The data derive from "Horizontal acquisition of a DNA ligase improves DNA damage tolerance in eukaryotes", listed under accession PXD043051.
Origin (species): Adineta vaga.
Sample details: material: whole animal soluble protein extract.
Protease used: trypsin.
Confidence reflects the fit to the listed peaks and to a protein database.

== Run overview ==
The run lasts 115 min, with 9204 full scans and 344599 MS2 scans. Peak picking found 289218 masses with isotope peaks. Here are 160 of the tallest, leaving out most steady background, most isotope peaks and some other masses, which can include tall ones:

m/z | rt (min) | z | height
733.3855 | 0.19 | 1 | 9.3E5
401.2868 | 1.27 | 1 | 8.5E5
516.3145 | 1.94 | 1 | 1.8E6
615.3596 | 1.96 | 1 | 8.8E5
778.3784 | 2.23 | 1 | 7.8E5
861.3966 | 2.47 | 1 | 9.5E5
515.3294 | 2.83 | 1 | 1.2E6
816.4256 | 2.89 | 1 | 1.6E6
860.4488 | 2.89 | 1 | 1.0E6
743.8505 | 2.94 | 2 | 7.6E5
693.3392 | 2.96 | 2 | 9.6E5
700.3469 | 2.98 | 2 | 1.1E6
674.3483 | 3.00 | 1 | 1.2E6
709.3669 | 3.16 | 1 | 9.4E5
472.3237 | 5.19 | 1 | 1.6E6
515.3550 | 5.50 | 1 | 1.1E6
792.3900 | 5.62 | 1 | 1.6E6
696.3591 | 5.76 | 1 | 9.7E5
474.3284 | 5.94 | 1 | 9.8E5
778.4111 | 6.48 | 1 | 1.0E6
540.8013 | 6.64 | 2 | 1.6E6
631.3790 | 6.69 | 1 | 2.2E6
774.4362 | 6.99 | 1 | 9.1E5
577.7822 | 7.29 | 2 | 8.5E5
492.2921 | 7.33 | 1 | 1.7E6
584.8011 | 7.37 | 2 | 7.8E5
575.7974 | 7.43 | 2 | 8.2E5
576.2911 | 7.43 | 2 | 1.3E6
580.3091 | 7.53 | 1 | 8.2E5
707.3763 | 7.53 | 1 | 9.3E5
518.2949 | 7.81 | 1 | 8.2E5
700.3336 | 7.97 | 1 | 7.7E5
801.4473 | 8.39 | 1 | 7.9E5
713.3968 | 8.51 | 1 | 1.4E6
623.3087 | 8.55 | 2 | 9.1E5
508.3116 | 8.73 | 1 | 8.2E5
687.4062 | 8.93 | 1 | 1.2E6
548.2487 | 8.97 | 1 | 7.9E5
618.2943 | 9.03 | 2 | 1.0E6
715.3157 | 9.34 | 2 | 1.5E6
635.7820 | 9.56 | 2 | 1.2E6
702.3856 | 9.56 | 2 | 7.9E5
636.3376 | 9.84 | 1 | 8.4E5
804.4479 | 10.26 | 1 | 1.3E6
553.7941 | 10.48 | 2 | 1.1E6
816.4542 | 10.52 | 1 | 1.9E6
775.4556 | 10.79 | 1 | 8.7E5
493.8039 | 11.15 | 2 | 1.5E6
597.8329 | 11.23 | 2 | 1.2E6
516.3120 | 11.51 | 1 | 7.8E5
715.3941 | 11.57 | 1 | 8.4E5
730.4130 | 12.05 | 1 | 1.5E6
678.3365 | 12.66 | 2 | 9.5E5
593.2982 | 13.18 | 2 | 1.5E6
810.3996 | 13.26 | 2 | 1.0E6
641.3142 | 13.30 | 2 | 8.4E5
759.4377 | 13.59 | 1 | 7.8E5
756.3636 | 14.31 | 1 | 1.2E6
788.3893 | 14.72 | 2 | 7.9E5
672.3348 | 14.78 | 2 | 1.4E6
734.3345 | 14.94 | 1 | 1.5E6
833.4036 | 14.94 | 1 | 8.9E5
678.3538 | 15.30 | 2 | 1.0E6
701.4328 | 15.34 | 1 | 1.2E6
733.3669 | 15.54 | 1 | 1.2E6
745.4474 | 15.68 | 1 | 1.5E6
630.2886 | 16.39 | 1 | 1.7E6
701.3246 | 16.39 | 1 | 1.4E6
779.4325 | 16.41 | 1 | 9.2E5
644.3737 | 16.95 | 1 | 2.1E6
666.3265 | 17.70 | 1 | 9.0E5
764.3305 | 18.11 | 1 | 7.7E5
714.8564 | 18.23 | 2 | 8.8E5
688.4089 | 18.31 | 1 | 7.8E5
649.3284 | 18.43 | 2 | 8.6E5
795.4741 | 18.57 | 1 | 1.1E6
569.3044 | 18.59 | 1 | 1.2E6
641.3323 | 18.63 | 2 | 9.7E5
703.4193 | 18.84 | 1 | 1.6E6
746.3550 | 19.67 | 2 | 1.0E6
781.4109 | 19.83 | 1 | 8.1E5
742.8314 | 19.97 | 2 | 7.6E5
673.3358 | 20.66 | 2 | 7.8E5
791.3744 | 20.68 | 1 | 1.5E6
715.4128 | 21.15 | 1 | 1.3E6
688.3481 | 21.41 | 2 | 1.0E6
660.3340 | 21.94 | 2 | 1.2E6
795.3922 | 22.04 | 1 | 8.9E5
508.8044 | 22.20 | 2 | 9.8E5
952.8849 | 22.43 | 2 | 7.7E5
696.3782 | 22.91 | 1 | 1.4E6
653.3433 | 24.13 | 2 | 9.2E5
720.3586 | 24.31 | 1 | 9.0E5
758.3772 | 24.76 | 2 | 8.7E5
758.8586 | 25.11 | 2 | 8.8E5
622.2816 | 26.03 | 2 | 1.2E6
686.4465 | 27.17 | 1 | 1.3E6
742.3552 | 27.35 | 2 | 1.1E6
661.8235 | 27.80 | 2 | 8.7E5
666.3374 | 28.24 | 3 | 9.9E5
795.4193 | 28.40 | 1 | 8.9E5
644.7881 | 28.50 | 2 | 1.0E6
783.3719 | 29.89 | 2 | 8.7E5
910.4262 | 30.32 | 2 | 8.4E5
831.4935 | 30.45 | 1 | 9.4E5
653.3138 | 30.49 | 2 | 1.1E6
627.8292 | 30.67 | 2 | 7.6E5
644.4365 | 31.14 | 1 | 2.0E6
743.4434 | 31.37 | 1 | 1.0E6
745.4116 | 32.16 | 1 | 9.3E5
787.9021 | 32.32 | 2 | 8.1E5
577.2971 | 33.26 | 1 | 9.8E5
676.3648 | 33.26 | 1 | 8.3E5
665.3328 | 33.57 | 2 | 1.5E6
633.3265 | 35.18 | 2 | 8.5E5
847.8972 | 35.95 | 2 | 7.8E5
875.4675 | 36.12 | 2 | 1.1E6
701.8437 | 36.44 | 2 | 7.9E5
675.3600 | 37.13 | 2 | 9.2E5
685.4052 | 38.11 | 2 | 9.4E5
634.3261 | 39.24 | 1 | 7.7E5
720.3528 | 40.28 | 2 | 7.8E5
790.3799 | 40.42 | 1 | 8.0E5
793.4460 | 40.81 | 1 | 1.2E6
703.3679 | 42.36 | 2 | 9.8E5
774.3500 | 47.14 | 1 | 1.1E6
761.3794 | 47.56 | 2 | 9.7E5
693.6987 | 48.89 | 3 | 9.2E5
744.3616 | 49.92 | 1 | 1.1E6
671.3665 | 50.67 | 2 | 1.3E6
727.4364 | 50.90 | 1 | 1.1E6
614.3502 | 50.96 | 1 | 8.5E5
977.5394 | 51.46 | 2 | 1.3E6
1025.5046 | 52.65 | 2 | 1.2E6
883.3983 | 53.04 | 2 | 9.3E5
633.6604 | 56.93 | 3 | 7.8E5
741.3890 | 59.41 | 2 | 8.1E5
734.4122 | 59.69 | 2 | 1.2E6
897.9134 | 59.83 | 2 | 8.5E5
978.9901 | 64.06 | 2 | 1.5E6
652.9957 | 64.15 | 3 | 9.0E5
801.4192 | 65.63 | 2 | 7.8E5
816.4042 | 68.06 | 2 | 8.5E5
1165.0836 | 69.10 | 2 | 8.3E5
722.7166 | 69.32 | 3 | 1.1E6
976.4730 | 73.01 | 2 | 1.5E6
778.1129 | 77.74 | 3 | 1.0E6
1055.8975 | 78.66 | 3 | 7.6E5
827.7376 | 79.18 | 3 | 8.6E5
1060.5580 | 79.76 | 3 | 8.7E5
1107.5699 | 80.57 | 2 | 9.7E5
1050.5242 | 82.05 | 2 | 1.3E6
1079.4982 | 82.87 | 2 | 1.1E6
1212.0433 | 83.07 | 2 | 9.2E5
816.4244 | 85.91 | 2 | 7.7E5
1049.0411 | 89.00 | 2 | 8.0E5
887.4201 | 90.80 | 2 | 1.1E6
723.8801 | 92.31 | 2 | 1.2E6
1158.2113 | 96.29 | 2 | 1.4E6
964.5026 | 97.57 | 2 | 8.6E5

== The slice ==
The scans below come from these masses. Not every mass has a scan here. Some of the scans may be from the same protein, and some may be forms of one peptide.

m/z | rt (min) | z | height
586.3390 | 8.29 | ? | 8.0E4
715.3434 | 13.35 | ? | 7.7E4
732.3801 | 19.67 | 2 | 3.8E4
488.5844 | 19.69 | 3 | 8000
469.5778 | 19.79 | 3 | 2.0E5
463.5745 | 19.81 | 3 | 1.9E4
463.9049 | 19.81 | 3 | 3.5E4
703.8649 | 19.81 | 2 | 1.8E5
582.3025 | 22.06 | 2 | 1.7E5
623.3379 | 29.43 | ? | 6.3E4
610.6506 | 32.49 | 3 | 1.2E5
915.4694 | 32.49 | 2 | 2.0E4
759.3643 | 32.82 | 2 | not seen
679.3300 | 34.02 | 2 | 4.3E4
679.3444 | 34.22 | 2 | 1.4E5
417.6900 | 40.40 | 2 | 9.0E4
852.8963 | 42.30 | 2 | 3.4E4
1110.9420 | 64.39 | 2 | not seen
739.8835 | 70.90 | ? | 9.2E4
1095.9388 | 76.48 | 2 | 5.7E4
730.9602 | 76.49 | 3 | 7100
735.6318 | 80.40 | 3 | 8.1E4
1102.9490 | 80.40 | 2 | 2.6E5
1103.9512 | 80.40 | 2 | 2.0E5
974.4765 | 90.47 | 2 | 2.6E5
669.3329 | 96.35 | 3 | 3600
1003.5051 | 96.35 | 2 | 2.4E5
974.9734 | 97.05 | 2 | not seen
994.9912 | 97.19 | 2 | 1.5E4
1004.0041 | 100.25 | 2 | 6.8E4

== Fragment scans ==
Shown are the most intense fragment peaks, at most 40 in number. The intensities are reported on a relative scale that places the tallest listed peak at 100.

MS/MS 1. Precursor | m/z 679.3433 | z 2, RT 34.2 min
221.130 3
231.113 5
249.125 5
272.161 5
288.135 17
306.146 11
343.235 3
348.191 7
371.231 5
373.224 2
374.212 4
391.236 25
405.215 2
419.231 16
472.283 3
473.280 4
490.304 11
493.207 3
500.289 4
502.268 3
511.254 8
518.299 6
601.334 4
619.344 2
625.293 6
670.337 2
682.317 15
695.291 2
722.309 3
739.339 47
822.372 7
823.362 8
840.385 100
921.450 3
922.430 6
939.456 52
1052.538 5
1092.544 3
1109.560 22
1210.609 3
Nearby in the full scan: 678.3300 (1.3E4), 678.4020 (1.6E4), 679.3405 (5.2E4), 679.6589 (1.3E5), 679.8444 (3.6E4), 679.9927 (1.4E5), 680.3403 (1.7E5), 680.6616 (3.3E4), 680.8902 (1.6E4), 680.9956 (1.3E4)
Plausible peptides:
- FTGLVTGGNYNSK, very strong, 99%
Annotation: 221.13 is a(2) | 231.11 is b(2)-H2O | 249.13 is b(2) | 272.16 is int TGL | 288.14 is b(3)-H2O | 306.15 is b(3) | 348.19 is y(3) | 371.23 is int TGLV | 391.24 is a(4) | 419.23 is b(4) | 490.30 is a(5) | 500.29 is b(5)-H2O | 511.25 is y(4) | 518.30 is b(5) | 601.33 is b(6)-H2O | 619.34 is b(6) | 625.29 is y(5) | 670.34 is precursor-H2O^2+ | 682.32 is y(6) | 722.31 is y(7)-NH3 | 739.34 is y(7) | 822.37 is y(8)-H2O | 823.36 is y(8)-NH3 | 840.39 is y(8) | 921.45 is y(9)-H2O | 922.43 is y(9)-NH3 | 939.46 is y(9) | 1052.54 is y(10) | 1092.54 is y(11)-NH3 | 1109.56 is y(11) | 1210.61 is y(12)

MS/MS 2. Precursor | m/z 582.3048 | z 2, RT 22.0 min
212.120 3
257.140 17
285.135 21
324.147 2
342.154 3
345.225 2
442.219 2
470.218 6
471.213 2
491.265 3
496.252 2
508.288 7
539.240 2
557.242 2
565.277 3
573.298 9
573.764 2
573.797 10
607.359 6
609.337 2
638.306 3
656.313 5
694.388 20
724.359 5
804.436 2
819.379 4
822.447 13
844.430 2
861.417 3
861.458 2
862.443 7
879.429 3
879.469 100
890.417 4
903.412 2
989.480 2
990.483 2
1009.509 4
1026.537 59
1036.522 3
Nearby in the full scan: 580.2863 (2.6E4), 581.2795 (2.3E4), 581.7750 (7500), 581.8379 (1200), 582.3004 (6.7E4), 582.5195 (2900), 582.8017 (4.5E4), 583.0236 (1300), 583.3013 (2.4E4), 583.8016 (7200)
Plausible peptides:
- HFGQSVYAVR, very strong, 99%
Annotation: 257.14 is a(2) | 285.14 is b(2) | 324.15 is b(3)-H2O | 342.15 is b(3) | 345.23 is y(3) | 442.22 is a(4) | 470.22 is b(4) | 491.27 is y(4)-NH3 | 508.29 is y(4) | 539.24 is b(5)-H2O | 557.24 is b(5) | 573.30 is precursor-H2O^2+ | 573.80 is precursor-H2O^2+ isotope | 607.36 is y(5) | 638.31 is b(6)-H2O | 656.31 is b(6) | 694.39 is y(6) | 804.44 is y(7)-H2O | 819.38 is b(7) | 822.45 is y(7) | 861.46 is y(8)-H2O | 862.44 is y(8)-NH3 | 879.47 is y(8) | 890.42 is b(8) | 989.48 is b(9) | 990.48 is b(9) isotope | 1009.51 is y(9)-NH3 | 1026.54 is y(9)

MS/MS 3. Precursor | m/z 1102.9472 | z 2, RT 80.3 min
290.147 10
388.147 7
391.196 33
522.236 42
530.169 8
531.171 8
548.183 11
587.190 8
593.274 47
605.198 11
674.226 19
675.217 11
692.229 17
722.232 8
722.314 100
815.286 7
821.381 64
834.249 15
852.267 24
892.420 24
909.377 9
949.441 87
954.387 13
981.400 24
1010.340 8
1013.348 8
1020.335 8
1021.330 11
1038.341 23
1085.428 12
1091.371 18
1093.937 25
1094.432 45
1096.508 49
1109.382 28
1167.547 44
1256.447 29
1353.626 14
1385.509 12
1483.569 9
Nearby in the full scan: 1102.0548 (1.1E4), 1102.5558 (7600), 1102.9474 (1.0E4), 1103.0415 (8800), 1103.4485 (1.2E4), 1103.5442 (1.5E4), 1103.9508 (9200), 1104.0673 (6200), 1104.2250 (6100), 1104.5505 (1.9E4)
Plausible peptides: no reliable match

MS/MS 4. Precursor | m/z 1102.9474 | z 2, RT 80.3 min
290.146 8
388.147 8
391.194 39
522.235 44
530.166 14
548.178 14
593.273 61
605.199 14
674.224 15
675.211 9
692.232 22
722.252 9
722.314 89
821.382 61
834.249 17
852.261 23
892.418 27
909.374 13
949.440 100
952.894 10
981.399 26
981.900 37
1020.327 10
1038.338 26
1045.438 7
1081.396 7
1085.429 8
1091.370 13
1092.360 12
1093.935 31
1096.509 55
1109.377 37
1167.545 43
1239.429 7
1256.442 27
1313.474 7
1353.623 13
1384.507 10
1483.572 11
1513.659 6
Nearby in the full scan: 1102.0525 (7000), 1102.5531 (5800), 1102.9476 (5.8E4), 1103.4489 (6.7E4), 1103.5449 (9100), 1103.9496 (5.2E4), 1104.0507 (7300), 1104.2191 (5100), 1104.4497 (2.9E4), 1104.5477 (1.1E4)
Plausible peptides: unassigned

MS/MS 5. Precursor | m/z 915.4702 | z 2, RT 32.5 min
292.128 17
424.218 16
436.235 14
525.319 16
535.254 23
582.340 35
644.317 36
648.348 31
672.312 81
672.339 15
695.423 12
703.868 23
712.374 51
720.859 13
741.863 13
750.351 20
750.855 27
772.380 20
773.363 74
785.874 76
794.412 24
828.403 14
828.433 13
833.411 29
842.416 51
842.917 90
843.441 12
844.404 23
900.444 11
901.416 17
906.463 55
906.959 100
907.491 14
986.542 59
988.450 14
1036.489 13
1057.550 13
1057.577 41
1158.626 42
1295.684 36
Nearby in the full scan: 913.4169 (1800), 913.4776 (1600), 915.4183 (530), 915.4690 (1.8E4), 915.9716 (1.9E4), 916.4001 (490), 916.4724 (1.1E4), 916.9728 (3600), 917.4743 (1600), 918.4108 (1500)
Plausible peptides:
- SGVYQHTAGSFLGGHAIK, very strong, 99%
Annotation: 292.13 is int YQ | 525.32 is y(5) | 535.25 is b(5) | 582.34 is y(6) | 644.32 is b(13)-H2O^2+ | 648.35 is y(13)^2+ | 672.31 is b(6) | 695.42 is y(7) | 703.87 is y(14)-NH3^2+ | 712.37 is y(14)^2+ | 750.35 is b(15)^2+ | 750.86 is b(15)^2+ isotope | 773.36 is b(7) | 785.87 is b(16)^2+ | 833.41 is b(17)-H2O^2+ | 842.42 is b(17)^2+ | 842.92 is b(17)^2+ isotope | 843.44 is y(16)^2+ | 844.40 is b(8) | 901.42 is b(9) | 906.46 is precursor-H2O^2+ | 906.96 is precursor-NH3^2+ | 986.54 is y(10) | 988.45 is b(10) | 1057.58 is y(11) | 1158.63 is y(12) | 1295.68 is y(13)

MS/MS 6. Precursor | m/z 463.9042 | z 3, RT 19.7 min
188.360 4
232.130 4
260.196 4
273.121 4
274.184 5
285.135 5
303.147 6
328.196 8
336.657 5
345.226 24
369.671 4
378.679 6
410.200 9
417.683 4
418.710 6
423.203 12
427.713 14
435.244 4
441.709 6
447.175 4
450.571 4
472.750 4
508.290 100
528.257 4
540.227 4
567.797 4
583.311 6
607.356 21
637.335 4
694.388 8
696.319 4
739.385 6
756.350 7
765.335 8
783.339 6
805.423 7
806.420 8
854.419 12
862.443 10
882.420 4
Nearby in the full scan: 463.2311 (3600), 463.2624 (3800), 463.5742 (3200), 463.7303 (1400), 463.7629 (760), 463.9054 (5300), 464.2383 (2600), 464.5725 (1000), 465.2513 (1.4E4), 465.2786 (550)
Against scan 2, this peptide measures about 226.10 Da heavier. Shared peaks include that scan's y(3), y(4), y(5) and y(6). Moved by the same mass: scan 2's b(4) to 696.32 (b(6) here), b(5) to 783.34 (b(7) here), b(6) to 882.42 (b(8) here).
Plausible peptides:
- DKHFGQ(-nh3)SVYAVR, moderate, 75%
Annotation: 274.18 is y(2) | 285.14 is int HF | 328.20 is y(3)-NH3 | 345.23 is y(3) | 441.71 is b(8)^2+ | 508.29 is y(4) | 528.26 is b(4) | 607.36 is y(5) | 694.39 is y(6) | 696.32 is b(6) | 765.34 is b(7)-H2O | 783.34 is b(7) | 805.42 is y(7) | 854.42 is a(8) | 862.44 is y(8) | 882.42 is b(8)

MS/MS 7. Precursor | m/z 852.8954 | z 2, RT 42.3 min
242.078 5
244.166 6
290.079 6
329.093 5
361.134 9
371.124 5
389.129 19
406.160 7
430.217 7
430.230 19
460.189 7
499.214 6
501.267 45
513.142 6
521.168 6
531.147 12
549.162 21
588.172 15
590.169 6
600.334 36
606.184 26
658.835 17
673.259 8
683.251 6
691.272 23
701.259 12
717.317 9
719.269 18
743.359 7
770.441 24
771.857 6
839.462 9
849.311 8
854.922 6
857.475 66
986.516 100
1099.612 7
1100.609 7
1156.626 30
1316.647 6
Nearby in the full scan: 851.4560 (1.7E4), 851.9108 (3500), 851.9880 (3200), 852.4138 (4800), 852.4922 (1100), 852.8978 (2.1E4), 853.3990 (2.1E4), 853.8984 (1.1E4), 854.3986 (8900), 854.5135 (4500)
Plausible peptides:
- GSDEC(cam)GIESGIVAGEPK, very strong, 99%
Annotation: 242.08 is b(3)-H2O | 244.17 is y(2) | 290.08 is int EC(cam) | 361.13 is a(4) | 371.12 is b(4)-H2O | 389.13 is b(4) | 430.23 is y(4) | 460.19 is int EC(cam)GI | 501.27 is y(5) | 521.17 is a(5) | 531.15 is b(5)-H2O | 549.16 is b(5) | 588.17 is b(6)-H2O | 600.33 is y(6) | 606.18 is b(6) | 658.84 is y(13)^2+ | 691.27 is a(7) | 701.26 is b(7)-H2O | 719.27 is b(7) | 770.44 is y(8) | 771.86 is y(15)-H2O^2+ | 839.46 is y(9)-H2O | 857.48 is y(9) | 986.52 is y(10) | 1099.61 is y(11) | 1100.61 is y(11) isotope | 1156.63 is y(12) | 1316.65 is y(13)

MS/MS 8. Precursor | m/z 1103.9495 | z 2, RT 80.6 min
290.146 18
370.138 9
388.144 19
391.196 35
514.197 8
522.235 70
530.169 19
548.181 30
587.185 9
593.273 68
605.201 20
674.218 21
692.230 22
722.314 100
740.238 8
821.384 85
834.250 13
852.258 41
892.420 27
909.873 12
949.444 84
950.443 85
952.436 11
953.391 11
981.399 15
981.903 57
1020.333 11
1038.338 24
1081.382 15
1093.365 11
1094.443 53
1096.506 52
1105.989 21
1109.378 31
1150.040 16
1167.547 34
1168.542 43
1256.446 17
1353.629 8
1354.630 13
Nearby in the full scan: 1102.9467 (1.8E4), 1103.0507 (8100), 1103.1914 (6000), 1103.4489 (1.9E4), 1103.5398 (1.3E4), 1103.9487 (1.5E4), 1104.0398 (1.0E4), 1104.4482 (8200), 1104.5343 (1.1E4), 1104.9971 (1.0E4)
Plausible peptides:
- DQGSC(cam)GSC(cam)WAFGAVEAM(ox)SDR, strong, 90%
Annotation: 290.15 is y(2) | 370.14 is b(4)-H2O | 388.14 is b(4) | 530.17 is b(5)-H2O | 548.18 is b(5) | 587.19 is b(6)-H2O | 605.20 is b(6) | 674.22 is b(7)-H2O | 692.23 is b(7) | 834.25 is b(8)-H2O | 852.26 is b(8) | 1020.33 is b(9)-H2O | 1038.34 is b(9) | 1081.38 is a(10) | 1109.38 is b(10) | 1256.45 is b(11)

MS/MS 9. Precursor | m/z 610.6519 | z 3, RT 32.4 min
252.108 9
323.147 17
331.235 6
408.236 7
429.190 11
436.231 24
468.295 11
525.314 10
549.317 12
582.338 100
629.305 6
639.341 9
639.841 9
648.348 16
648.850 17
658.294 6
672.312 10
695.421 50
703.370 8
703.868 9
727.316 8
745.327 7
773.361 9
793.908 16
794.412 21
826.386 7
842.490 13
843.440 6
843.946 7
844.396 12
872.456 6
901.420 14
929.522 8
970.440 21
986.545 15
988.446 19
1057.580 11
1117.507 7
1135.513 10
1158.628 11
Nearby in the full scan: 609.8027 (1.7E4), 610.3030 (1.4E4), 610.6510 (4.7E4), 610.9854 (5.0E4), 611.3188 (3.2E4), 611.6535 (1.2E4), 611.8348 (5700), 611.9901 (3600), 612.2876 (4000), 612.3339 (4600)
The same neutral mass as scan 5, in a different charge state and at about the same time. Shared peaks include that scan's y(5), y(6), y(7), y(10), y(11), y(12), y(13)^2+ and y(16)^2+.
Plausible peptides:
- SGVYQHTAGSFLGGHAIK, very strong, 99%
Annotation: 252.11 is int GGH | 323.15 is int GGHA | 331.24 is y(3) | 429.19 is int YQH | 468.30 is y(4) | 525.31 is y(5) | 582.34 is y(6) | 639.34 is y(13)-H2O^2+ | 639.84 is y(13)-NH3^2+ | 648.35 is y(13)^2+ | 648.85 is y(13)^2+ isotope | 672.31 is b(6) | 695.42 is y(7) | 703.37 is y(14)-H2O^2+ | 703.87 is y(14)-NH3^2+ | 773.36 is b(7) | 793.91 is y(15)^2+ | 794.41 is y(15)^2+ isotope | 826.39 is b(8)-H2O | 842.49 is y(8) | 843.44 is y(16)^2+ | 843.95 is y(16)^2+ isotope | 844.40 is b(8) | 901.42 is b(9) | 929.52 is y(9) | 970.44 is b(10)-H2O | 986.55 is y(10) | 988.45 is b(10) | 1057.58 is y(11) | 1117.51 is b(11)-H2O | 1135.51 is b(11) | 1158.63 is y(12)

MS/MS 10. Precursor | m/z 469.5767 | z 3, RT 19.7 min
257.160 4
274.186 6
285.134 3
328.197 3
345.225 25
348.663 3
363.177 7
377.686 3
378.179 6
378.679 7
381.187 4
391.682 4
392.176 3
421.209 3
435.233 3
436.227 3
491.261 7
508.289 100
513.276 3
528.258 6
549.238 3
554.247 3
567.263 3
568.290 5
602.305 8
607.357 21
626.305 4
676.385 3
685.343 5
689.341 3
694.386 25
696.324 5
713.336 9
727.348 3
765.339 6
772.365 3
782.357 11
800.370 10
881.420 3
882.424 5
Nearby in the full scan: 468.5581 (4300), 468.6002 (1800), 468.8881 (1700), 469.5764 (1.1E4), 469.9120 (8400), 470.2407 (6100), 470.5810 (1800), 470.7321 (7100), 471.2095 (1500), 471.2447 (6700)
Against scan 2, the neutral mass is about 243.11 Da heavier. The peaks in common include that scan's y(3), y(4), y(5) and y(6). Shifted by that mass: that scan's b(2) to 528.26 (b(4) here), b(4) to 713.34 (b(6) here), b(5) to 800.37 (b(7) here).
Plausible peptides:
- DKHFGQSVYAVR, very strong, 99%
Annotation: 257.16 is y(2)-NH3 | 274.19 is y(2) | 285.13 is int HF | 328.20 is y(3)-NH3 | 345.23 is y(3) | 348.66 is b(6)-NH3^2+ | 363.18 is b(3)-H2O | 381.19 is b(3) | 391.68 is b(7)-H2O^2+ | 392.18 is b(7)-NH3^2+ | 421.21 is int SVYA | 491.26 is y(4)-NH3 | 508.29 is y(4) | 528.26 is b(4) | 567.26 is b(10)^2+ | 607.36 is y(5) | 676.39 is y(6)-H2O | 685.34 is a(6) | 694.39 is y(6) | 713.34 is b(6) | 782.36 is b(7)-H2O | 800.37 is b(7) | 881.42 is b(8)-H2O

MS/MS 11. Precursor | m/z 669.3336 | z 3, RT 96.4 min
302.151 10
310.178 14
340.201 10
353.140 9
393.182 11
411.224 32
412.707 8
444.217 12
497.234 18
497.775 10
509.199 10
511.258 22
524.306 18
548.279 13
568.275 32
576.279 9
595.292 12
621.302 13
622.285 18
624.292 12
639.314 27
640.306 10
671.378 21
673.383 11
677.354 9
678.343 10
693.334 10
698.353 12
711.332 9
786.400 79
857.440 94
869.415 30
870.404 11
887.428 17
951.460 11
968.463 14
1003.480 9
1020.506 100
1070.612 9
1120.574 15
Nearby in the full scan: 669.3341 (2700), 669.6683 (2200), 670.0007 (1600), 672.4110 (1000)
Plausible peptides:
- NGPVEAAFTVYADFLTYK, very strong, 99%
Annotation: 310.18 is y(2) | 411.22 is y(3) | 497.23 is b(5) | 511.26 is int FTVY | 524.31 is y(4) | 568.28 is b(6) | 621.30 is b(7)-H2O | 622.29 is b(7)-NH3 | 639.31 is b(7) | 671.38 is y(5) | 786.40 is y(6) | 857.44 is y(7) | 869.42 is b(9)-H2O | 870.40 is b(9)-NH3 | 887.43 is b(9) | 1003.48 is y(8)-NH3 | 1020.51 is y(8)

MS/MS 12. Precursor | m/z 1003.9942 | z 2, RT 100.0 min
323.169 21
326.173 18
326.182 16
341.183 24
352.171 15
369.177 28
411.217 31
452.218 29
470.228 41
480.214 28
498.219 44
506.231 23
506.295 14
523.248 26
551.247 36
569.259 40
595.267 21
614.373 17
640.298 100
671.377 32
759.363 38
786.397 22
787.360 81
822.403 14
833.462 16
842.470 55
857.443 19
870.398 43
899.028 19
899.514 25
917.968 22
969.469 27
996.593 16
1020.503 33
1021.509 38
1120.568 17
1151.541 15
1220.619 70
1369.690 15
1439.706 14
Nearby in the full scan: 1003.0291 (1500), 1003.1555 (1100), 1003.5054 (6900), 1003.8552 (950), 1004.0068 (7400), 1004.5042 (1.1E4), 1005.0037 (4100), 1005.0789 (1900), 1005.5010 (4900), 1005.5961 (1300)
Compared with scan 11, the neutral mass is about 0.99 Da heavier. The peaks in common include that scan's y(5), y(6), y(7) and y(8). Shifted by that mass: scan 11's b(5) to 498.22, b(6) to 569.26, b(7) to 640.30.
Plausible peptides:
- N(deam)GPVEAAFTVYADFLTYK, very strong, 99%
Annotation: 326.17 is int PVE | 341.18 is a(4) | 369.18 is b(4) | 480.21 is b(5)-H2O | 498.22 is b(5) | 506.30 is y(4)-H2O | 551.25 is b(6)-H2O | 569.26 is b(6) | 640.30 is b(7) | 671.38 is y(5) | 759.36 is a(8) | 786.40 is y(6) | 787.36 is b(8) | 857.44 is y(7) | 870.40 is b(9)-H2O | 917.97 is y(16)^2+ | 969.47 is b(10)-H2O | 1020.50 is y(8) | 1021.51 is y(8) isotope | 1220.62 is y(10)

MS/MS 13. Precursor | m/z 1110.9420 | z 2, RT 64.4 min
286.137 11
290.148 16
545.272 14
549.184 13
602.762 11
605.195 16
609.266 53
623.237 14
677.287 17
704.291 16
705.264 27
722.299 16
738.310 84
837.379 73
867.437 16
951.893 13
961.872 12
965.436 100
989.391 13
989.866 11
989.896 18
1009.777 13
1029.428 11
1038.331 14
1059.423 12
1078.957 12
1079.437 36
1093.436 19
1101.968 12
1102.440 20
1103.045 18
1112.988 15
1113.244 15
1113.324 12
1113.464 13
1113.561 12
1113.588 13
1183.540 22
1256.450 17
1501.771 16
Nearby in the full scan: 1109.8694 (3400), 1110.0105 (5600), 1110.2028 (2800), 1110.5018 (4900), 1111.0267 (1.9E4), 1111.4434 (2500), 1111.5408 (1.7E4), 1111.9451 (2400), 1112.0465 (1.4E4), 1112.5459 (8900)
Plausible peptides: unidentified

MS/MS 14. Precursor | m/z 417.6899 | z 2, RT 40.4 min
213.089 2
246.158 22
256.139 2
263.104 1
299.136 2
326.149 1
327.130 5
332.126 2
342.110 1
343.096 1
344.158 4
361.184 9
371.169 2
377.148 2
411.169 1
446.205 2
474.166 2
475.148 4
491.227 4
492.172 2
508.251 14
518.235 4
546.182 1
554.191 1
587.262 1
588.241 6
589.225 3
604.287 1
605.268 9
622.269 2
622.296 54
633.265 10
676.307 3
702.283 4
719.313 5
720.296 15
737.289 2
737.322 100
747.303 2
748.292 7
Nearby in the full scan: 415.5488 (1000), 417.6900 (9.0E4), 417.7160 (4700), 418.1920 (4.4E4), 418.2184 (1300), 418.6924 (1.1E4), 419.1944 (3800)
Plausible peptides:
- PDNFDAR, very strong, 99%
Annotation: 213.09 is b(2) | 246.16 is y(2) | 263.10 is int FD | 299.14 is a(3) | 327.13 is b(3) | 344.16 is y(3)-NH3 | 361.18 is y(3) | 377.15 is int DNF | 491.23 is y(4)-NH3 | 492.17 is int DNFD | 508.25 is y(4) | 589.23 is b(5) | 604.29 is y(5)-H2O | 605.27 is y(5)-NH3 | 622.30 is y(5) | 719.31 is y(6)-H2O | 720.30 is y(6)-NH3 | 737.32 is y(6)

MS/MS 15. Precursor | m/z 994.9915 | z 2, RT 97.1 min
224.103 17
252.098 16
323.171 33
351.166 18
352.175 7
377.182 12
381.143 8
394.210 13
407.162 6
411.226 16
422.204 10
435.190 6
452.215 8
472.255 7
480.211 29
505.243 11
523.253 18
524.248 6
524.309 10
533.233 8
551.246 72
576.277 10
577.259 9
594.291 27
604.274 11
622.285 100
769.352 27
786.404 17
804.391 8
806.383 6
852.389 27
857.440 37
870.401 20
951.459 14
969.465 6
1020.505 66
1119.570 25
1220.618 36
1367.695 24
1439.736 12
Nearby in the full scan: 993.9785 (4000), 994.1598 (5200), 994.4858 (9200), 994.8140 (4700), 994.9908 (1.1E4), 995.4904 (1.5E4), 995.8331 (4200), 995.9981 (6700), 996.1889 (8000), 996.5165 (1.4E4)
Relative to scan 11, the neutral mass is about 17.01 Da lighter. Recurring here: scan 11's y(3), y(4), y(6), y(7) and y(8). Moved by the same mass: that scan's b(5) to 480.21, b(9) to 870.40.
Plausible peptides:
- N(-nh3)GPVEAAFTVYADFLTYK, moderate, 70%
Annotation: 224.10 is a(3) | 252.10 is b(3) | 323.17 is a(4) | 351.17 is b(4) | 411.23 is y(3) | 452.22 is a(5) | 480.21 is b(5) | 523.25 is a(6) | 524.31 is y(4) | 533.23 is b(6)-H2O | 551.25 is b(6) | 594.29 is a(7) | 604.27 is b(7)-H2O | 622.29 is b(7) | 769.35 is b(8) | 786.40 is y(6) | 852.39 is b(9)-H2O | 857.44 is y(7) | 870.40 is b(9) | 951.46 is b(10)-H2O | 969.47 is b(10) | 1020.51 is y(8) | 1119.57 is y(9) | 1220.62 is y(10) | 1367.70 is y(11)

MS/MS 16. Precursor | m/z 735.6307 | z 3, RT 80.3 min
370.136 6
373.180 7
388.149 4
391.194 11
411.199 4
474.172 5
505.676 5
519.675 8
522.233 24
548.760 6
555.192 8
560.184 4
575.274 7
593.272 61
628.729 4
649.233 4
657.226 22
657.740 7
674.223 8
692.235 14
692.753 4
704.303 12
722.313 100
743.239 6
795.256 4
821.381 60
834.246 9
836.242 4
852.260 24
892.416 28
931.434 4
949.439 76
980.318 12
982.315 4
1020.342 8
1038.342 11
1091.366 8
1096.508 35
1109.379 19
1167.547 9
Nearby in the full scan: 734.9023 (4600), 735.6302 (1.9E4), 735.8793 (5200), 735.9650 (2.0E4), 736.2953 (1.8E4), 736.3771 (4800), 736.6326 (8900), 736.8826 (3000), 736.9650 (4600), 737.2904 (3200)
Plausible peptides: unidentified

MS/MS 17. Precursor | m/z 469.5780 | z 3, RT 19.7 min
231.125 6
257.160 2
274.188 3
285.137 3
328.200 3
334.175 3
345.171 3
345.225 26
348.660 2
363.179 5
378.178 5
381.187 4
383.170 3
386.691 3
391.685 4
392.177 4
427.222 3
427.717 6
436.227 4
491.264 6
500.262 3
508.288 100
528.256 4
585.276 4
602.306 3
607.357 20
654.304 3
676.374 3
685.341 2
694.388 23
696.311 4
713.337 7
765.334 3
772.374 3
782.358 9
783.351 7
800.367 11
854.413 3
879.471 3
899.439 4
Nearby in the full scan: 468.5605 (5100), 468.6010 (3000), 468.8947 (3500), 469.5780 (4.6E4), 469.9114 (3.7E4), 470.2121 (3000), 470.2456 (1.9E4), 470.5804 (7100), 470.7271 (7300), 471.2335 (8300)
The same precursor as scan 10 and at about the same time. Shared peaks include that scan's b(4), b(6), b(7), y(2), y(3), y(4), y(5) and y(6).
Plausible peptides:
- DKHFGQSVYAVR, very strong, 99%
Annotation: 257.16 is y(2)-NH3 | 274.19 is y(2) | 285.14 is int HF | 328.20 is y(3)-NH3 | 334.18 is int VYA | 345.23 is y(3) | 348.66 is b(6)-NH3^2+ | 363.18 is b(3)-H2O | 381.19 is b(3) | 391.69 is b(7)-H2O^2+ | 392.18 is b(7)-NH3^2+ | 491.26 is y(4)-NH3 | 500.26 is a(4) | 508.29 is y(4) | 528.26 is b(4) | 585.28 is b(5) | 607.36 is y(5) | 676.37 is y(6)-H2O | 685.34 is a(6) | 694.39 is y(6) | 696.31 is b(6)-NH3 | 713.34 is b(6) | 772.37 is a(7) | 782.36 is b(7)-H2O | 800.37 is b(7) | 879.47 is y(8) | 899.44 is b(8)

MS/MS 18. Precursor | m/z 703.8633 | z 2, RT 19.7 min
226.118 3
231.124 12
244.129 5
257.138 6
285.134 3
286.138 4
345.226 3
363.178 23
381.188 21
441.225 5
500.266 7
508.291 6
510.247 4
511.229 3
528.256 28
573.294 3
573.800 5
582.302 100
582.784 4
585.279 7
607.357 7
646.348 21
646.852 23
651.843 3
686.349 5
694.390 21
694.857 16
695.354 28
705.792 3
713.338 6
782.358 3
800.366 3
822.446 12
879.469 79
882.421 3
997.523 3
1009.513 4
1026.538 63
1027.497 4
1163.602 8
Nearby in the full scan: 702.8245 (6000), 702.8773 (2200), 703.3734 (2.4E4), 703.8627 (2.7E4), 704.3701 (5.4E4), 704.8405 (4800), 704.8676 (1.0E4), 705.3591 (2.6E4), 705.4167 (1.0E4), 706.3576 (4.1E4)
Same neutral mass as scan 17, in a different charge state and at about the same time. The peaks in common include that scan's b(5), b(6), b(7), y(3), y(4), y(5), y(6) and y(8).
Plausible peptides:
- DKHFGQSVYAVR, very strong, 99%
Annotation: 226.12 is b(2)-H2O | 244.13 is b(2) | 257.14 is int HF-CO | 285.13 is int HF | 345.23 is y(3) | 363.18 is b(3)-H2O | 381.19 is b(3) | 508.29 is y(4) | 510.25 is b(4)-H2O | 511.23 is b(4)-NH3 | 528.26 is b(4) | 573.29 is y(10)-H2O^2+ | 582.30 is y(10)^2+ | 585.28 is b(5) | 607.36 is y(5) | 646.35 is y(11)^2+ | 646.85 is y(11)^2+ isotope | 694.39 is y(6) | 694.86 is precursor-H2O^2+ | 695.35 is precursor-NH3^2+ | 713.34 is b(6) | 782.36 is b(7)-H2O | 800.37 is b(7) | 822.45 is y(7) | 879.47 is y(8) | 1009.51 is y(9)-NH3 | 1026.54 is y(9) | 1163.60 is y(10)

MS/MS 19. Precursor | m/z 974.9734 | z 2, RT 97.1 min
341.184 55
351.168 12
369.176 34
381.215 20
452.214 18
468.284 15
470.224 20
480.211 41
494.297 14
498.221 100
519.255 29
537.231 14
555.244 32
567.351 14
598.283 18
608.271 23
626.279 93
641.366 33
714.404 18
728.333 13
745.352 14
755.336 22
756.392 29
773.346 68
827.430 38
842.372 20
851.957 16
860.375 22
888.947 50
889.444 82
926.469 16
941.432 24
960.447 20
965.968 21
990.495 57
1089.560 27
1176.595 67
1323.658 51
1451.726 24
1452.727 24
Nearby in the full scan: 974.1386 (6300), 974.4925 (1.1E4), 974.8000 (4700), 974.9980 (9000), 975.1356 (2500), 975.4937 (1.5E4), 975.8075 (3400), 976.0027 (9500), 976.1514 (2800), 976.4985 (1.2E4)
Plausible peptides:
- N(deam)GPVEGAFSVYADFLAYK, very strong, 99%
Annotation: 341.18 is a(4) | 351.17 is b(4)-H2O | 369.18 is b(4) | 381.22 is y(3) | 470.22 is a(5) | 480.21 is b(5)-H2O | 494.30 is y(4) | 498.22 is b(5) | 537.23 is b(6)-H2O | 555.24 is b(6) | 598.28 is a(7) | 608.27 is b(7)-H2O | 626.28 is b(7) | 641.37 is y(5) | 745.35 is a(8) | 755.34 is b(8)-H2O | 756.39 is y(6) | 773.35 is b(8) | 827.43 is y(7) | 842.37 is b(9)-H2O | 860.38 is b(9) | 888.95 is y(16)^2+ | 889.44 is y(16)^2+ isotope | 941.43 is b(10)-H2O | 965.97 is precursor-H2O^2+ | 990.50 is y(8) | 1089.56 is y(9) | 1176.60 is y(10) | 1323.66 is y(11) | 1451.73 is y(13) | 1452.73 is y(13) isotope

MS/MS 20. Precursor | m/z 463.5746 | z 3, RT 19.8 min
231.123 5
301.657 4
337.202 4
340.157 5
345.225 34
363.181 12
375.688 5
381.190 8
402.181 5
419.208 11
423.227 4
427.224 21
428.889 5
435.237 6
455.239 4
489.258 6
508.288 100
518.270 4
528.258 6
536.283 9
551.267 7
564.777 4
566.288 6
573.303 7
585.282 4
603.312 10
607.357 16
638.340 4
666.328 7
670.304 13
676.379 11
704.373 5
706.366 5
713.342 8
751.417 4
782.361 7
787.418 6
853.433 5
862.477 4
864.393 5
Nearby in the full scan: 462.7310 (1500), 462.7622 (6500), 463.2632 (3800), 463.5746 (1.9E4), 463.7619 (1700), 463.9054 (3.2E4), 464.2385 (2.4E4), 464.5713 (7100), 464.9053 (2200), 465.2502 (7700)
Against scan 10, the neutral mass is about 18.01 Da lighter. Recurring here: that scan's b(3), b(4), b(6), y(3), y(4) and y(5). Shifted by that mass: that scan's b(7) to 782.36, y(6) to 676.38.
Plausible peptides:
- DKHFGQS(-h2o)VYAVR, strong, 90%
Annotation: 345.23 is y(3) | 363.18 is b(3)-H2O | 381.19 is b(3) | 402.18 is int FGQS(-h2o) | 508.29 is y(4) | 528.26 is b(4) | 573.30 is y(10)^2+ | 585.28 is b(5) | 607.36 is y(5) | 676.38 is y(6) | 713.34 is b(6) | 782.36 is b(7) | 787.42 is y(7)-NH3 | 864.39 is b(8)-NH3

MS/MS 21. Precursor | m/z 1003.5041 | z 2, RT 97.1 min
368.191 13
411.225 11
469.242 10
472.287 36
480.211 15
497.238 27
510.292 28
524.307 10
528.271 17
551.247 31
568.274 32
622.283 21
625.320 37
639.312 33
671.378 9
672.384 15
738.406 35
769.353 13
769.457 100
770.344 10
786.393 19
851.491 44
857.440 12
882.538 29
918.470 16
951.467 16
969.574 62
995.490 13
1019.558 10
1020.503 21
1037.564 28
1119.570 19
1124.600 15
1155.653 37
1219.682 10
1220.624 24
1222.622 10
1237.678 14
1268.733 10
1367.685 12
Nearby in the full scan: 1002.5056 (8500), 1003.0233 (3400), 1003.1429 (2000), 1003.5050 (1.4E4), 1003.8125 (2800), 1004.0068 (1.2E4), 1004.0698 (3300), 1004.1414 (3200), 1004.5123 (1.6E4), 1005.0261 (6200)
The same neutral mass as scan 11, at another charge. Recurring here: that scan's b(5), b(6), b(7), y(3), y(4), y(5), y(7) and y(8).
Plausible peptides:
- NGPVEAAFTVYADFLTYK, very strong, 99%
Annotation: 368.19 is b(4) | 411.23 is y(3) | 469.24 is a(5) | 480.21 is b(5)-NH3 | 497.24 is b(5) | 524.31 is y(4) | 551.25 is b(6)-NH3 | 568.27 is b(6) | 622.28 is b(7)-NH3 | 639.31 is b(7) | 671.38 is y(5) | 769.35 is b(8)-NH3 | 786.39 is b(8) | 857.44 is y(7) | 1020.50 is y(8) | 1119.57 is y(9) | 1220.62 is y(10) | 1367.69 is y(11)

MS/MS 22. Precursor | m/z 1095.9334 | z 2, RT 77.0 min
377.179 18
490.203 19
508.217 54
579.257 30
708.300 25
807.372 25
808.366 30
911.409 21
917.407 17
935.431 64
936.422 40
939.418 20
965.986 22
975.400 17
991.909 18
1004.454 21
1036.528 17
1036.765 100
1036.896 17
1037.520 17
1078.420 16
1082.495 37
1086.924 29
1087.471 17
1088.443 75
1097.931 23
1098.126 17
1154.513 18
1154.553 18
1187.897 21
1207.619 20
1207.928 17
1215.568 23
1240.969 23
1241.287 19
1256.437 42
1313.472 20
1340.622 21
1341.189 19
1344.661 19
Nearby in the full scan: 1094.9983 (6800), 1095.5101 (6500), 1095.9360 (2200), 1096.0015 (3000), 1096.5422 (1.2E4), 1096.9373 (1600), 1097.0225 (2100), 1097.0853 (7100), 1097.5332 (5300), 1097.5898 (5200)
Plausible peptides:
- DQGSC(cam)GSC(cam)WAFGAVEAMSDR, strong, 90%
Annotation: 377.18 is y(3) | 508.22 is y(4) | 579.26 is y(5) | 708.30 is y(6) | 807.37 is y(7) | 917.41 is y(9)-H2O | 935.43 is y(9) | 1082.50 is y(10) | 1086.92 is precursor-H2O^2+ | 1256.44 is b(11) | 1313.47 is b(12)

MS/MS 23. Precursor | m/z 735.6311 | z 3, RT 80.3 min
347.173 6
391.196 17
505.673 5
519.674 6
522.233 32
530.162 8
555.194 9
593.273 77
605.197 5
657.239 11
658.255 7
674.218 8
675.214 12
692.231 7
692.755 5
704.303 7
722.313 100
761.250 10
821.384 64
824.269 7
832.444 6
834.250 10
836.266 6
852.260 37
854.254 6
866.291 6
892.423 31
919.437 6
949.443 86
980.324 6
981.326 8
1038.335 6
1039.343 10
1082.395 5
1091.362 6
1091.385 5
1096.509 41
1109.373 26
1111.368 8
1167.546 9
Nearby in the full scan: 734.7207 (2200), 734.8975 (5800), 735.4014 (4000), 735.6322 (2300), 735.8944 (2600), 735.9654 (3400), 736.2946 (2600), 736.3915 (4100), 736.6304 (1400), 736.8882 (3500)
Plausible peptides: unidentified

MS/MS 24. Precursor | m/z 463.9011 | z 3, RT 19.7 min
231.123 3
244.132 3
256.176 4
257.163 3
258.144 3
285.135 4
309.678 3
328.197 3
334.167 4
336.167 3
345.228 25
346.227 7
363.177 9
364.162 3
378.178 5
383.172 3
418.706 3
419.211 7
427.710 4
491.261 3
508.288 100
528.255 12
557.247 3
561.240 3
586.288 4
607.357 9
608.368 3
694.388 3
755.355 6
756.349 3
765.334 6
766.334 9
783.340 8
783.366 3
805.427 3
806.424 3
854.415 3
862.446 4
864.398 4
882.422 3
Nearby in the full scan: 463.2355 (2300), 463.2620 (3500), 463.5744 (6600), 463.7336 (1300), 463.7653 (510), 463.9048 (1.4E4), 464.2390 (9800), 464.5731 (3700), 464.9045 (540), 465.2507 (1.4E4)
Against scan 10, the neutral mass is about 17.03 Da lighter. Shared peaks include that scan's b(4), y(3), y(4), y(5) and y(6). Moved by the same mass: that scan's b(7) to 783.34.
Plausible peptides:
- DKHFGQ(-nh3)SVYAVR, moderate, 75%
Annotation: 244.13 is b(2) | 256.18 is y(2)-H2O | 257.16 is y(2)-NH3 | 285.14 is int HF | 328.20 is y(3)-NH3 | 345.23 is y(3) | 363.18 is b(3)-H2O | 364.16 is b(3)-NH3 | 383.17 is b(7)-H2O^2+ | 491.26 is y(4)-NH3 | 508.29 is y(4) | 528.26 is b(4) | 607.36 is y(5) | 694.39 is y(6) | 765.33 is b(7)-H2O | 783.34 is b(7) | 805.43 is y(7) | 854.42 is a(8) | 862.45 is y(8) | 864.40 is b(8)-H2O | 882.42 is b(8)

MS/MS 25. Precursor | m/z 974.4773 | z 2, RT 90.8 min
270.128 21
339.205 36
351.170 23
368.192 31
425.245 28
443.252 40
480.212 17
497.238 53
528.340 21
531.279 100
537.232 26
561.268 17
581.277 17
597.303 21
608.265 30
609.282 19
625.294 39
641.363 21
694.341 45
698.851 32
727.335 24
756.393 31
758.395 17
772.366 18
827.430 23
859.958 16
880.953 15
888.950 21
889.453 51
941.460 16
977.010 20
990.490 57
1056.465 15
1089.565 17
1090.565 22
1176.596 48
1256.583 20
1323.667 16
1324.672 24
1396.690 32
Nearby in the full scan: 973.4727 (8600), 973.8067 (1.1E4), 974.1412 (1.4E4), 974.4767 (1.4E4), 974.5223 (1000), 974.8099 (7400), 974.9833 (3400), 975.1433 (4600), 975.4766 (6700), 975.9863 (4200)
Relative to scan 19, the neutral mass is about 0.99 Da lighter. Shared peaks include that scan's y(5), y(6), y(7), y(8), y(9), y(10), y(11) and y(16)^2+. Shifted by that mass: that scan's b(4) to 368.19, b(5) to 497.24, b(7) to 625.29, b(8) to 772.37.
Plausible peptides:
- NGPVEGAFSVYADFLAYK, very strong, 99%
Annotation: 351.17 is b(4)-NH3 | 368.19 is b(4) | 480.21 is b(5)-NH3 | 497.24 is b(5) | 537.23 is b(6)-NH3 | 597.30 is a(7) | 608.27 is b(7)-NH3 | 625.29 is b(7) | 641.36 is y(5) | 756.39 is y(6) | 772.37 is b(8) | 827.43 is y(7) | 888.95 is y(16)^2+ | 990.49 is y(8) | 1089.57 is y(9) | 1090.57 is y(9) isotope | 1176.60 is y(10) | 1323.67 is y(11) | 1324.67 is y(11) isotope

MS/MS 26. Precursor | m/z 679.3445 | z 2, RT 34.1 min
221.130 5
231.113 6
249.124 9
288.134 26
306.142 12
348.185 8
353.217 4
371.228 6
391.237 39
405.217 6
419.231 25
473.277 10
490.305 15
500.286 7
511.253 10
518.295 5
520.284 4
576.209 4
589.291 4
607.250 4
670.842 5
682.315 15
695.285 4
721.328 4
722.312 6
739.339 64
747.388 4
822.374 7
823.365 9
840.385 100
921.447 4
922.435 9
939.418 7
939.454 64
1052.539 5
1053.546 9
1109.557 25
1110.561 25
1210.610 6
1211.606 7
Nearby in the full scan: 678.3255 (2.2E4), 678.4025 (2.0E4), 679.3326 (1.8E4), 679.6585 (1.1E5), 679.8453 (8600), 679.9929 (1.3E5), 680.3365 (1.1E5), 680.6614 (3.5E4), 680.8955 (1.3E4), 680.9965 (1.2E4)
The same precursor as scan 1 and at about the same time. Shared peaks include scan 1's y(4), y(6), y(7), y(8), y(9), y(10), y(11) and y(12).
Plausible peptides:
- FTGLVTGGNYNSK, very strong, 99%
Annotation: 221.13 is a(2) | 231.11 is b(2)-H2O | 249.12 is b(2) | 288.13 is b(3)-H2O | 306.14 is b(3) | 348.19 is y(3) | 371.23 is int TGLV | 391.24 is a(4) | 419.23 is b(4) | 490.31 is a(5) | 500.29 is b(5)-H2O | 511.25 is y(4) | 518.30 is b(5) | 682.32 is y(6) | 721.33 is y(7)-H2O | 722.31 is y(7)-NH3 | 739.34 is y(7) | 822.37 is y(8)-H2O | 823.37 is y(8)-NH3 | 840.39 is y(8) | 921.45 is y(9)-H2O | 922.44 is y(9)-NH3 | 939.45 is y(9) | 1052.54 is y(10) | 1109.56 is y(11) | 1110.56 is y(11) isotope | 1210.61 is y(12) | 1211.61 is y(12) isotope

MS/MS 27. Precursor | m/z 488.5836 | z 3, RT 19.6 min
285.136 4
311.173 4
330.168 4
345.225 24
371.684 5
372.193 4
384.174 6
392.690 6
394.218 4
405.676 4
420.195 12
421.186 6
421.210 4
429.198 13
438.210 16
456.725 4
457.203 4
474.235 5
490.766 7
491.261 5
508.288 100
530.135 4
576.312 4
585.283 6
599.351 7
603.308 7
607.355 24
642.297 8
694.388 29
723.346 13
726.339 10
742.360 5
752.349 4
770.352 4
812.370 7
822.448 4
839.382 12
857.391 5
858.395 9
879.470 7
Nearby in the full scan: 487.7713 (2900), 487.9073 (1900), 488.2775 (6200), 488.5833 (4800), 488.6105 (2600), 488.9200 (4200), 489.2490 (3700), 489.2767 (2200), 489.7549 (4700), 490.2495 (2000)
Plausible peptides:
- DK(cam)HFGQSVYAVR, weak, 50%
- DKH(cam)FGQSVYAVR, very weak, 15%
- (cam)-DKHFGQSVYAVR, very weak, 10%
Localization is not certain.
Annotation (best match): 285.14 is int HF | 345.23 is y(3) | 420.20 is b(3)-H2O | 421.19 is b(3)-NH3 | 421.21 is int SVYA | 429.20 is b(7)^2+ | 438.21 is b(3) | 491.26 is y(4)-NH3 | 508.29 is y(4) | 585.28 is b(4) | 607.36 is y(5) | 642.30 is b(5) | 694.39 is y(6) | 742.36 is a(6) | 752.35 is b(6)-H2O | 770.35 is b(6) | 822.45 is y(7) | 839.38 is b(7)-H2O | 857.39 is b(7) | 879.47 is y(8)

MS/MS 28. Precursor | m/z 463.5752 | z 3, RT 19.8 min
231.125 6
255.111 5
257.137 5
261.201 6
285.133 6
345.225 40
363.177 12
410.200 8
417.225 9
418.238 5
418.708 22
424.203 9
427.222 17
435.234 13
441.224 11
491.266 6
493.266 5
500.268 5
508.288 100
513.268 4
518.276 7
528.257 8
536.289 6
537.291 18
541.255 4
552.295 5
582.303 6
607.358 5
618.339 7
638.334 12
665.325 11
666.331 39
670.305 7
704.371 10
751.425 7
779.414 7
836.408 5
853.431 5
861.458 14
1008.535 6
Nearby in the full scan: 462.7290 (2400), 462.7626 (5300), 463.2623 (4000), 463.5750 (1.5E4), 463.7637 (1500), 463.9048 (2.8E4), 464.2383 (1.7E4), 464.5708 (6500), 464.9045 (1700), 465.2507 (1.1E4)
Plausible peptides:
- DKHFGQS(-h2o)VYAVR, very weak, 35%
Annotation: 255.11 is int GQS(-h2o) | 285.13 is int HF | 345.23 is y(3) | 363.18 is b(3)-H2O | 441.22 is b(8)^2+ | 491.27 is y(4)-NH3 | 508.29 is y(4) | 528.26 is b(4) | 607.36 is y(5) | 861.46 is y(8) | 1008.54 is y(9)

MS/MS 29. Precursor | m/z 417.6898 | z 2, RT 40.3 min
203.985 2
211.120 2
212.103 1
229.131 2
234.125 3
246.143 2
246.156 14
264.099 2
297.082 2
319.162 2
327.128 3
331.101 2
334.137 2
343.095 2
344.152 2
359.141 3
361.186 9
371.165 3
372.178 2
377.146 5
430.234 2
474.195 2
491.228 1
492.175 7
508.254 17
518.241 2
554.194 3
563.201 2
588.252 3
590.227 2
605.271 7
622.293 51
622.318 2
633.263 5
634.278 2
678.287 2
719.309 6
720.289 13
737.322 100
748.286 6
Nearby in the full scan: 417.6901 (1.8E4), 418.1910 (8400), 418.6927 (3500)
Same precursor as scan 14 and at about the same time. The peaks in common include that scan's b(3), y(2), y(3), y(4), y(5) and y(6).
Plausible peptides:
- PDNFDAR, very strong, 99%
Annotation: 229.13 is y(2)-NH3 | 246.16 is y(2) | 327.13 is b(3) | 334.14 is int FDA | 344.15 is y(3)-NH3 | 361.19 is y(3) | 377.15 is int DNF | 474.20 is b(4) | 491.23 is y(4)-NH3 | 492.18 is int DNFD | 508.25 is y(4) | 605.27 is y(5)-NH3 | 622.29 is y(5) | 719.31 is y(6)-H2O | 720.29 is y(6)-NH3 | 737.32 is y(6)

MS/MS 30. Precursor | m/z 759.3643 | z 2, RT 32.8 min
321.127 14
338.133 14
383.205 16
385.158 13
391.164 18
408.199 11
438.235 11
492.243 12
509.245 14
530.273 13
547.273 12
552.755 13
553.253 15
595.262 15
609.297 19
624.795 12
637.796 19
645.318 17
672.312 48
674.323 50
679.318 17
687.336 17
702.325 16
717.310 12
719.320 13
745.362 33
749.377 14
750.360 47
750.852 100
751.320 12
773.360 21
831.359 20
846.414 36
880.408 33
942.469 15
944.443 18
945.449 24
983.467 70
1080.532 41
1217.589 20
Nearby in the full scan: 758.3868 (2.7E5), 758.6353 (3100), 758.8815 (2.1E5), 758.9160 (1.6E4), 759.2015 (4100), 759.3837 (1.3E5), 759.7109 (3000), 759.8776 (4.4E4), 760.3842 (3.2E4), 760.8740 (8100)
Against scan 5, this peptide measures about 312.21 Da lighter. Recurring here: that scan's b(6) and b(7). Shifted by that mass: that scan's y(7) to 383.21 (y(4) here), y(10) to 674.32 (y(7) here), y(11) to 745.36 (y(8) here), y(12) to 846.41 (y(9) here), y(13) to 983.47 (y(10) here).
Plausible peptides:
- SGVYQHTAGSFLGGH, very strong, 99%
Annotation: 383.21 is y(4) | 492.24 is y(10)^2+ | 530.27 is y(5) | 547.27 is y(11)-H2O^2+ | 624.80 is b(12)^2+ | 637.80 is y(12)^2+ | 672.31 is b(6) | 674.32 is y(7) | 687.34 is y(13)^2+ | 745.36 is y(8) | 750.36 is precursor-H2O^2+ | 750.85 is precursor-NH3^2+ | 773.36 is b(7) | 846.41 is y(9) | 983.47 is y(10)

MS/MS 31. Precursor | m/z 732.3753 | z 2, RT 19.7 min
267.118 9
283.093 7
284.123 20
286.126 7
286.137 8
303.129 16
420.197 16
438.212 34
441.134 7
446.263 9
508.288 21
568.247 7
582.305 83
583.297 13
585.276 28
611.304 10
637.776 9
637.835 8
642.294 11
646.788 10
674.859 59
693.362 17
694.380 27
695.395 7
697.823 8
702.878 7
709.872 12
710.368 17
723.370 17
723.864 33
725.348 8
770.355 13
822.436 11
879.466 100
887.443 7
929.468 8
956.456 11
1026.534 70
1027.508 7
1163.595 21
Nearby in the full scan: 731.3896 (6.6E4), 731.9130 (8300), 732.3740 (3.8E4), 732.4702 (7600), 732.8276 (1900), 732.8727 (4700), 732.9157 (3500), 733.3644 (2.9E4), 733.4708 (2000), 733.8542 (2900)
Against scan 17, this peptide measures about 57.02 Da heavier. Recurring here: scan 17's y(4), y(6) and y(8). Shifted by that mass: scan 17's b(3) to 438.21, b(4) to 585.28, b(5) to 642.29, b(6) to 770.36, b(8) to 956.46.
Plausible peptides:
- DK(cam)HFGQSVYAVR, moderate, 70%
Annotation: 284.12 is b(2)-NH3 | 420.20 is b(3)-H2O | 438.21 is b(3) | 508.29 is y(4) | 568.25 is b(4)-NH3 | 582.31 is y(10)^2+ | 585.28 is b(4) | 642.29 is b(5) | 674.86 is y(11)^2+ | 694.38 is y(6) | 723.37 is precursor-H2O^2+ | 723.86 is precursor-NH3^2+ | 770.36 is b(6) | 822.44 is y(7) | 879.47 is y(8) | 956.46 is b(8) | 1026.53 is y(9) | 1163.60 is y(10)

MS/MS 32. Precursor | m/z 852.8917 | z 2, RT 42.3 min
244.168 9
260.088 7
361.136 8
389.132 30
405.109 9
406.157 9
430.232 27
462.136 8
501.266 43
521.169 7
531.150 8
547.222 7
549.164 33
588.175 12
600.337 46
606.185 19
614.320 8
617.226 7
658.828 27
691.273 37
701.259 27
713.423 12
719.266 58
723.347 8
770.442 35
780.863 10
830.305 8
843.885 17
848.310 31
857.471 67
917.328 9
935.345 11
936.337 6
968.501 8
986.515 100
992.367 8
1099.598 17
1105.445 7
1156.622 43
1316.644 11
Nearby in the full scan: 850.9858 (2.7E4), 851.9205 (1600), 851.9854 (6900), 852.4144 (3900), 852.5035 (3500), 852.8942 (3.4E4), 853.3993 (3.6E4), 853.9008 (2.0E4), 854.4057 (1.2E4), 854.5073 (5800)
The same precursor as scan 7 and at about the same time. Recurring here: that scan's y(6), y(8), y(9), y(10), y(11), y(12), y(13) and y(13)^2+.
Plausible peptides:
- GSDEC(cam)GIESGIVAGEPK, very strong, 99%
Annotation: 244.17 is y(2) | 260.09 is b(3) | 361.14 is a(4) | 389.13 is b(4) | 405.11 is int DEC(cam) | 430.23 is y(4) | 501.27 is y(5) | 521.17 is a(5) | 531.15 is b(5)-H2O | 549.16 is b(5) | 588.18 is b(6)-H2O | 600.34 is y(6) | 606.19 is b(6) | 658.83 is y(13)^2+ | 691.27 is a(7) | 701.26 is b(7)-H2O | 713.42 is y(7) | 719.27 is b(7) | 723.35 is y(14)^2+ | 770.44 is y(8) | 780.86 is y(15)^2+ | 830.31 is b(8)-H2O | 843.89 is precursor-H2O^2+ | 848.31 is b(8) | 857.47 is y(9) | 917.33 is b(9)-H2O | 935.35 is b(9) | 968.50 is y(10)-H2O | 986.52 is y(10) | 992.37 is b(10) | 1099.60 is y(11) | 1105.45 is b(11) | 1156.62 is y(12) | 1316.64 is y(13)

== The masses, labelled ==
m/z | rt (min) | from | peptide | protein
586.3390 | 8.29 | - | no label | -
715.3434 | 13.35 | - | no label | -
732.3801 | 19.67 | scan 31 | DK(cam)HFGQSVYAVR (uncertain) | a variant or close relative of Cathepsin B-like cysteine proteinase (A0A814LY31), if the peptide is right
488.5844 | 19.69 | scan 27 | DK(cam)HFGQSVYAVR (only a guess) | a variant or close relative of Cathepsin B-like cysteine proteinase (A0A814LY31), if the peptide is right
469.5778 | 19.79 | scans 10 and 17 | DKHFGQSVYAVR | a variant or close relative of Cathepsin B-like cysteine proteinase (A0A814LY31)
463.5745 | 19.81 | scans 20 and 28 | DKHFGQS(-h2o)VYAVR | a variant or close relative of Cathepsin B-like cysteine proteinase (A0A814LY31)
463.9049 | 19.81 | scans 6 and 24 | DKHFGQ(-nh3)SVYAVR (uncertain) | a variant or close relative of Cathepsin B-like cysteine proteinase (A0A814LY31), if the peptide is right
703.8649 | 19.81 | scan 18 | DKHFGQSVYAVR | a variant or close relative of Cathepsin B-like cysteine proteinase (A0A814LY31)
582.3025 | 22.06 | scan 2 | HFGQSVYAVR | a variant or close relative of Cathepsin B-like cysteine proteinase (A0A814LY31)
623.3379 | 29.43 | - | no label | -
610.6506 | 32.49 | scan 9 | SGVYQHTAGSFLGGHAIK | a variant or close relative of Cathepsin B-like cysteine proteinase (A0A814LY31)
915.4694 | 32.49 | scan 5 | SGVYQHTAGSFLGGHAIK | a variant or close relative of Cathepsin B-like cysteine proteinase (A0A814LY31)
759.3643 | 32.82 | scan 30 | SGVYQHTAGSFLGGH | a variant or close relative of Cathepsin B-like cysteine proteinase (A0A814LY31)
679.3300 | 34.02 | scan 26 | FTGLVTGGNYNSK | a variant or close relative of Cathepsin B-like cysteine proteinase (A0A814LY31)
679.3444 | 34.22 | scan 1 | FTGLVTGGNYNSK | a variant or close relative of Cathepsin B-like cysteine proteinase (A0A814LY31)
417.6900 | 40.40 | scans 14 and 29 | PDNFDAR | Cathepsin B-like cysteine proteinase (A0A814LY31)
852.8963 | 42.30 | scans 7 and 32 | GSDEC(cam)GIESGIVAGEPK | a variant or close relative of Cathepsin B-like cysteine proteinase (A0A814LY31)
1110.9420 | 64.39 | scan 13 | no label | -
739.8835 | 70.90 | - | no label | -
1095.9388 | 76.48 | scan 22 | DQGSC(cam)GSC(cam)WAFGAVEAMSDR | Cathepsin B-like cysteine proteinase (A0A814LY31)
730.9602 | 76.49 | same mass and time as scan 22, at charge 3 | DQGSC(cam)GSC(cam)WAFGAVEAMSDR | Cathepsin B-like cysteine proteinase (A0A814LY31)
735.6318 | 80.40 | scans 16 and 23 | no label | -
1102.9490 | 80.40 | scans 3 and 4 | no label | -
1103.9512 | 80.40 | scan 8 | DQGSC(cam)GSC(cam)WAFGAVEAM(ox)SDR | Cathepsin B-like cysteine proteinase (A0A814LY31)
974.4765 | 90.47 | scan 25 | NGPVEGAFSVYADFLAYK | a variant or close relative of Cathepsin B-like cysteine proteinase (A0A814LY31)
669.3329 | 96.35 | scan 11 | NGPVEAAFTVYADFLTYK | Cathepsin B-like cysteine proteinase (A0A814LY31)
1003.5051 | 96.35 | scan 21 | NGPVEAAFTVYADFLTYK | Cathepsin B-like cysteine proteinase (A0A814LY31)
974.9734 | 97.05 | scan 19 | N(deam)GPVEGAFSVYADFLAYK | a variant or close relative of Cathepsin B-like cysteine proteinase (A0A814LY31)
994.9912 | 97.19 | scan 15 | N(-nh3)GPVEAAFTVYADFLTYK (uncertain) | Cathepsin B-like cysteine proteinase (A0A814LY31), if the peptide is right
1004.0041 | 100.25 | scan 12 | N(deam)GPVEAAFTVYADFLTYK | Cathepsin B-like cysteine proteinase (A0A814LY31)

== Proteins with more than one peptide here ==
- Scans 1, 2, 5, 7, 8, 9, 10, 11, 12, 14, 17, 18, 19, 20, 21, 22, 25, 26, 29, 30 and 32: 10 peptides of Cathepsin B-like cysteine proteinase (EDS130_LOCUS18350, A0A814LY31, Adineta ricciae) or of its close relatives. Scans 6, 15, 24, 27, 28 and 31 may belong here too.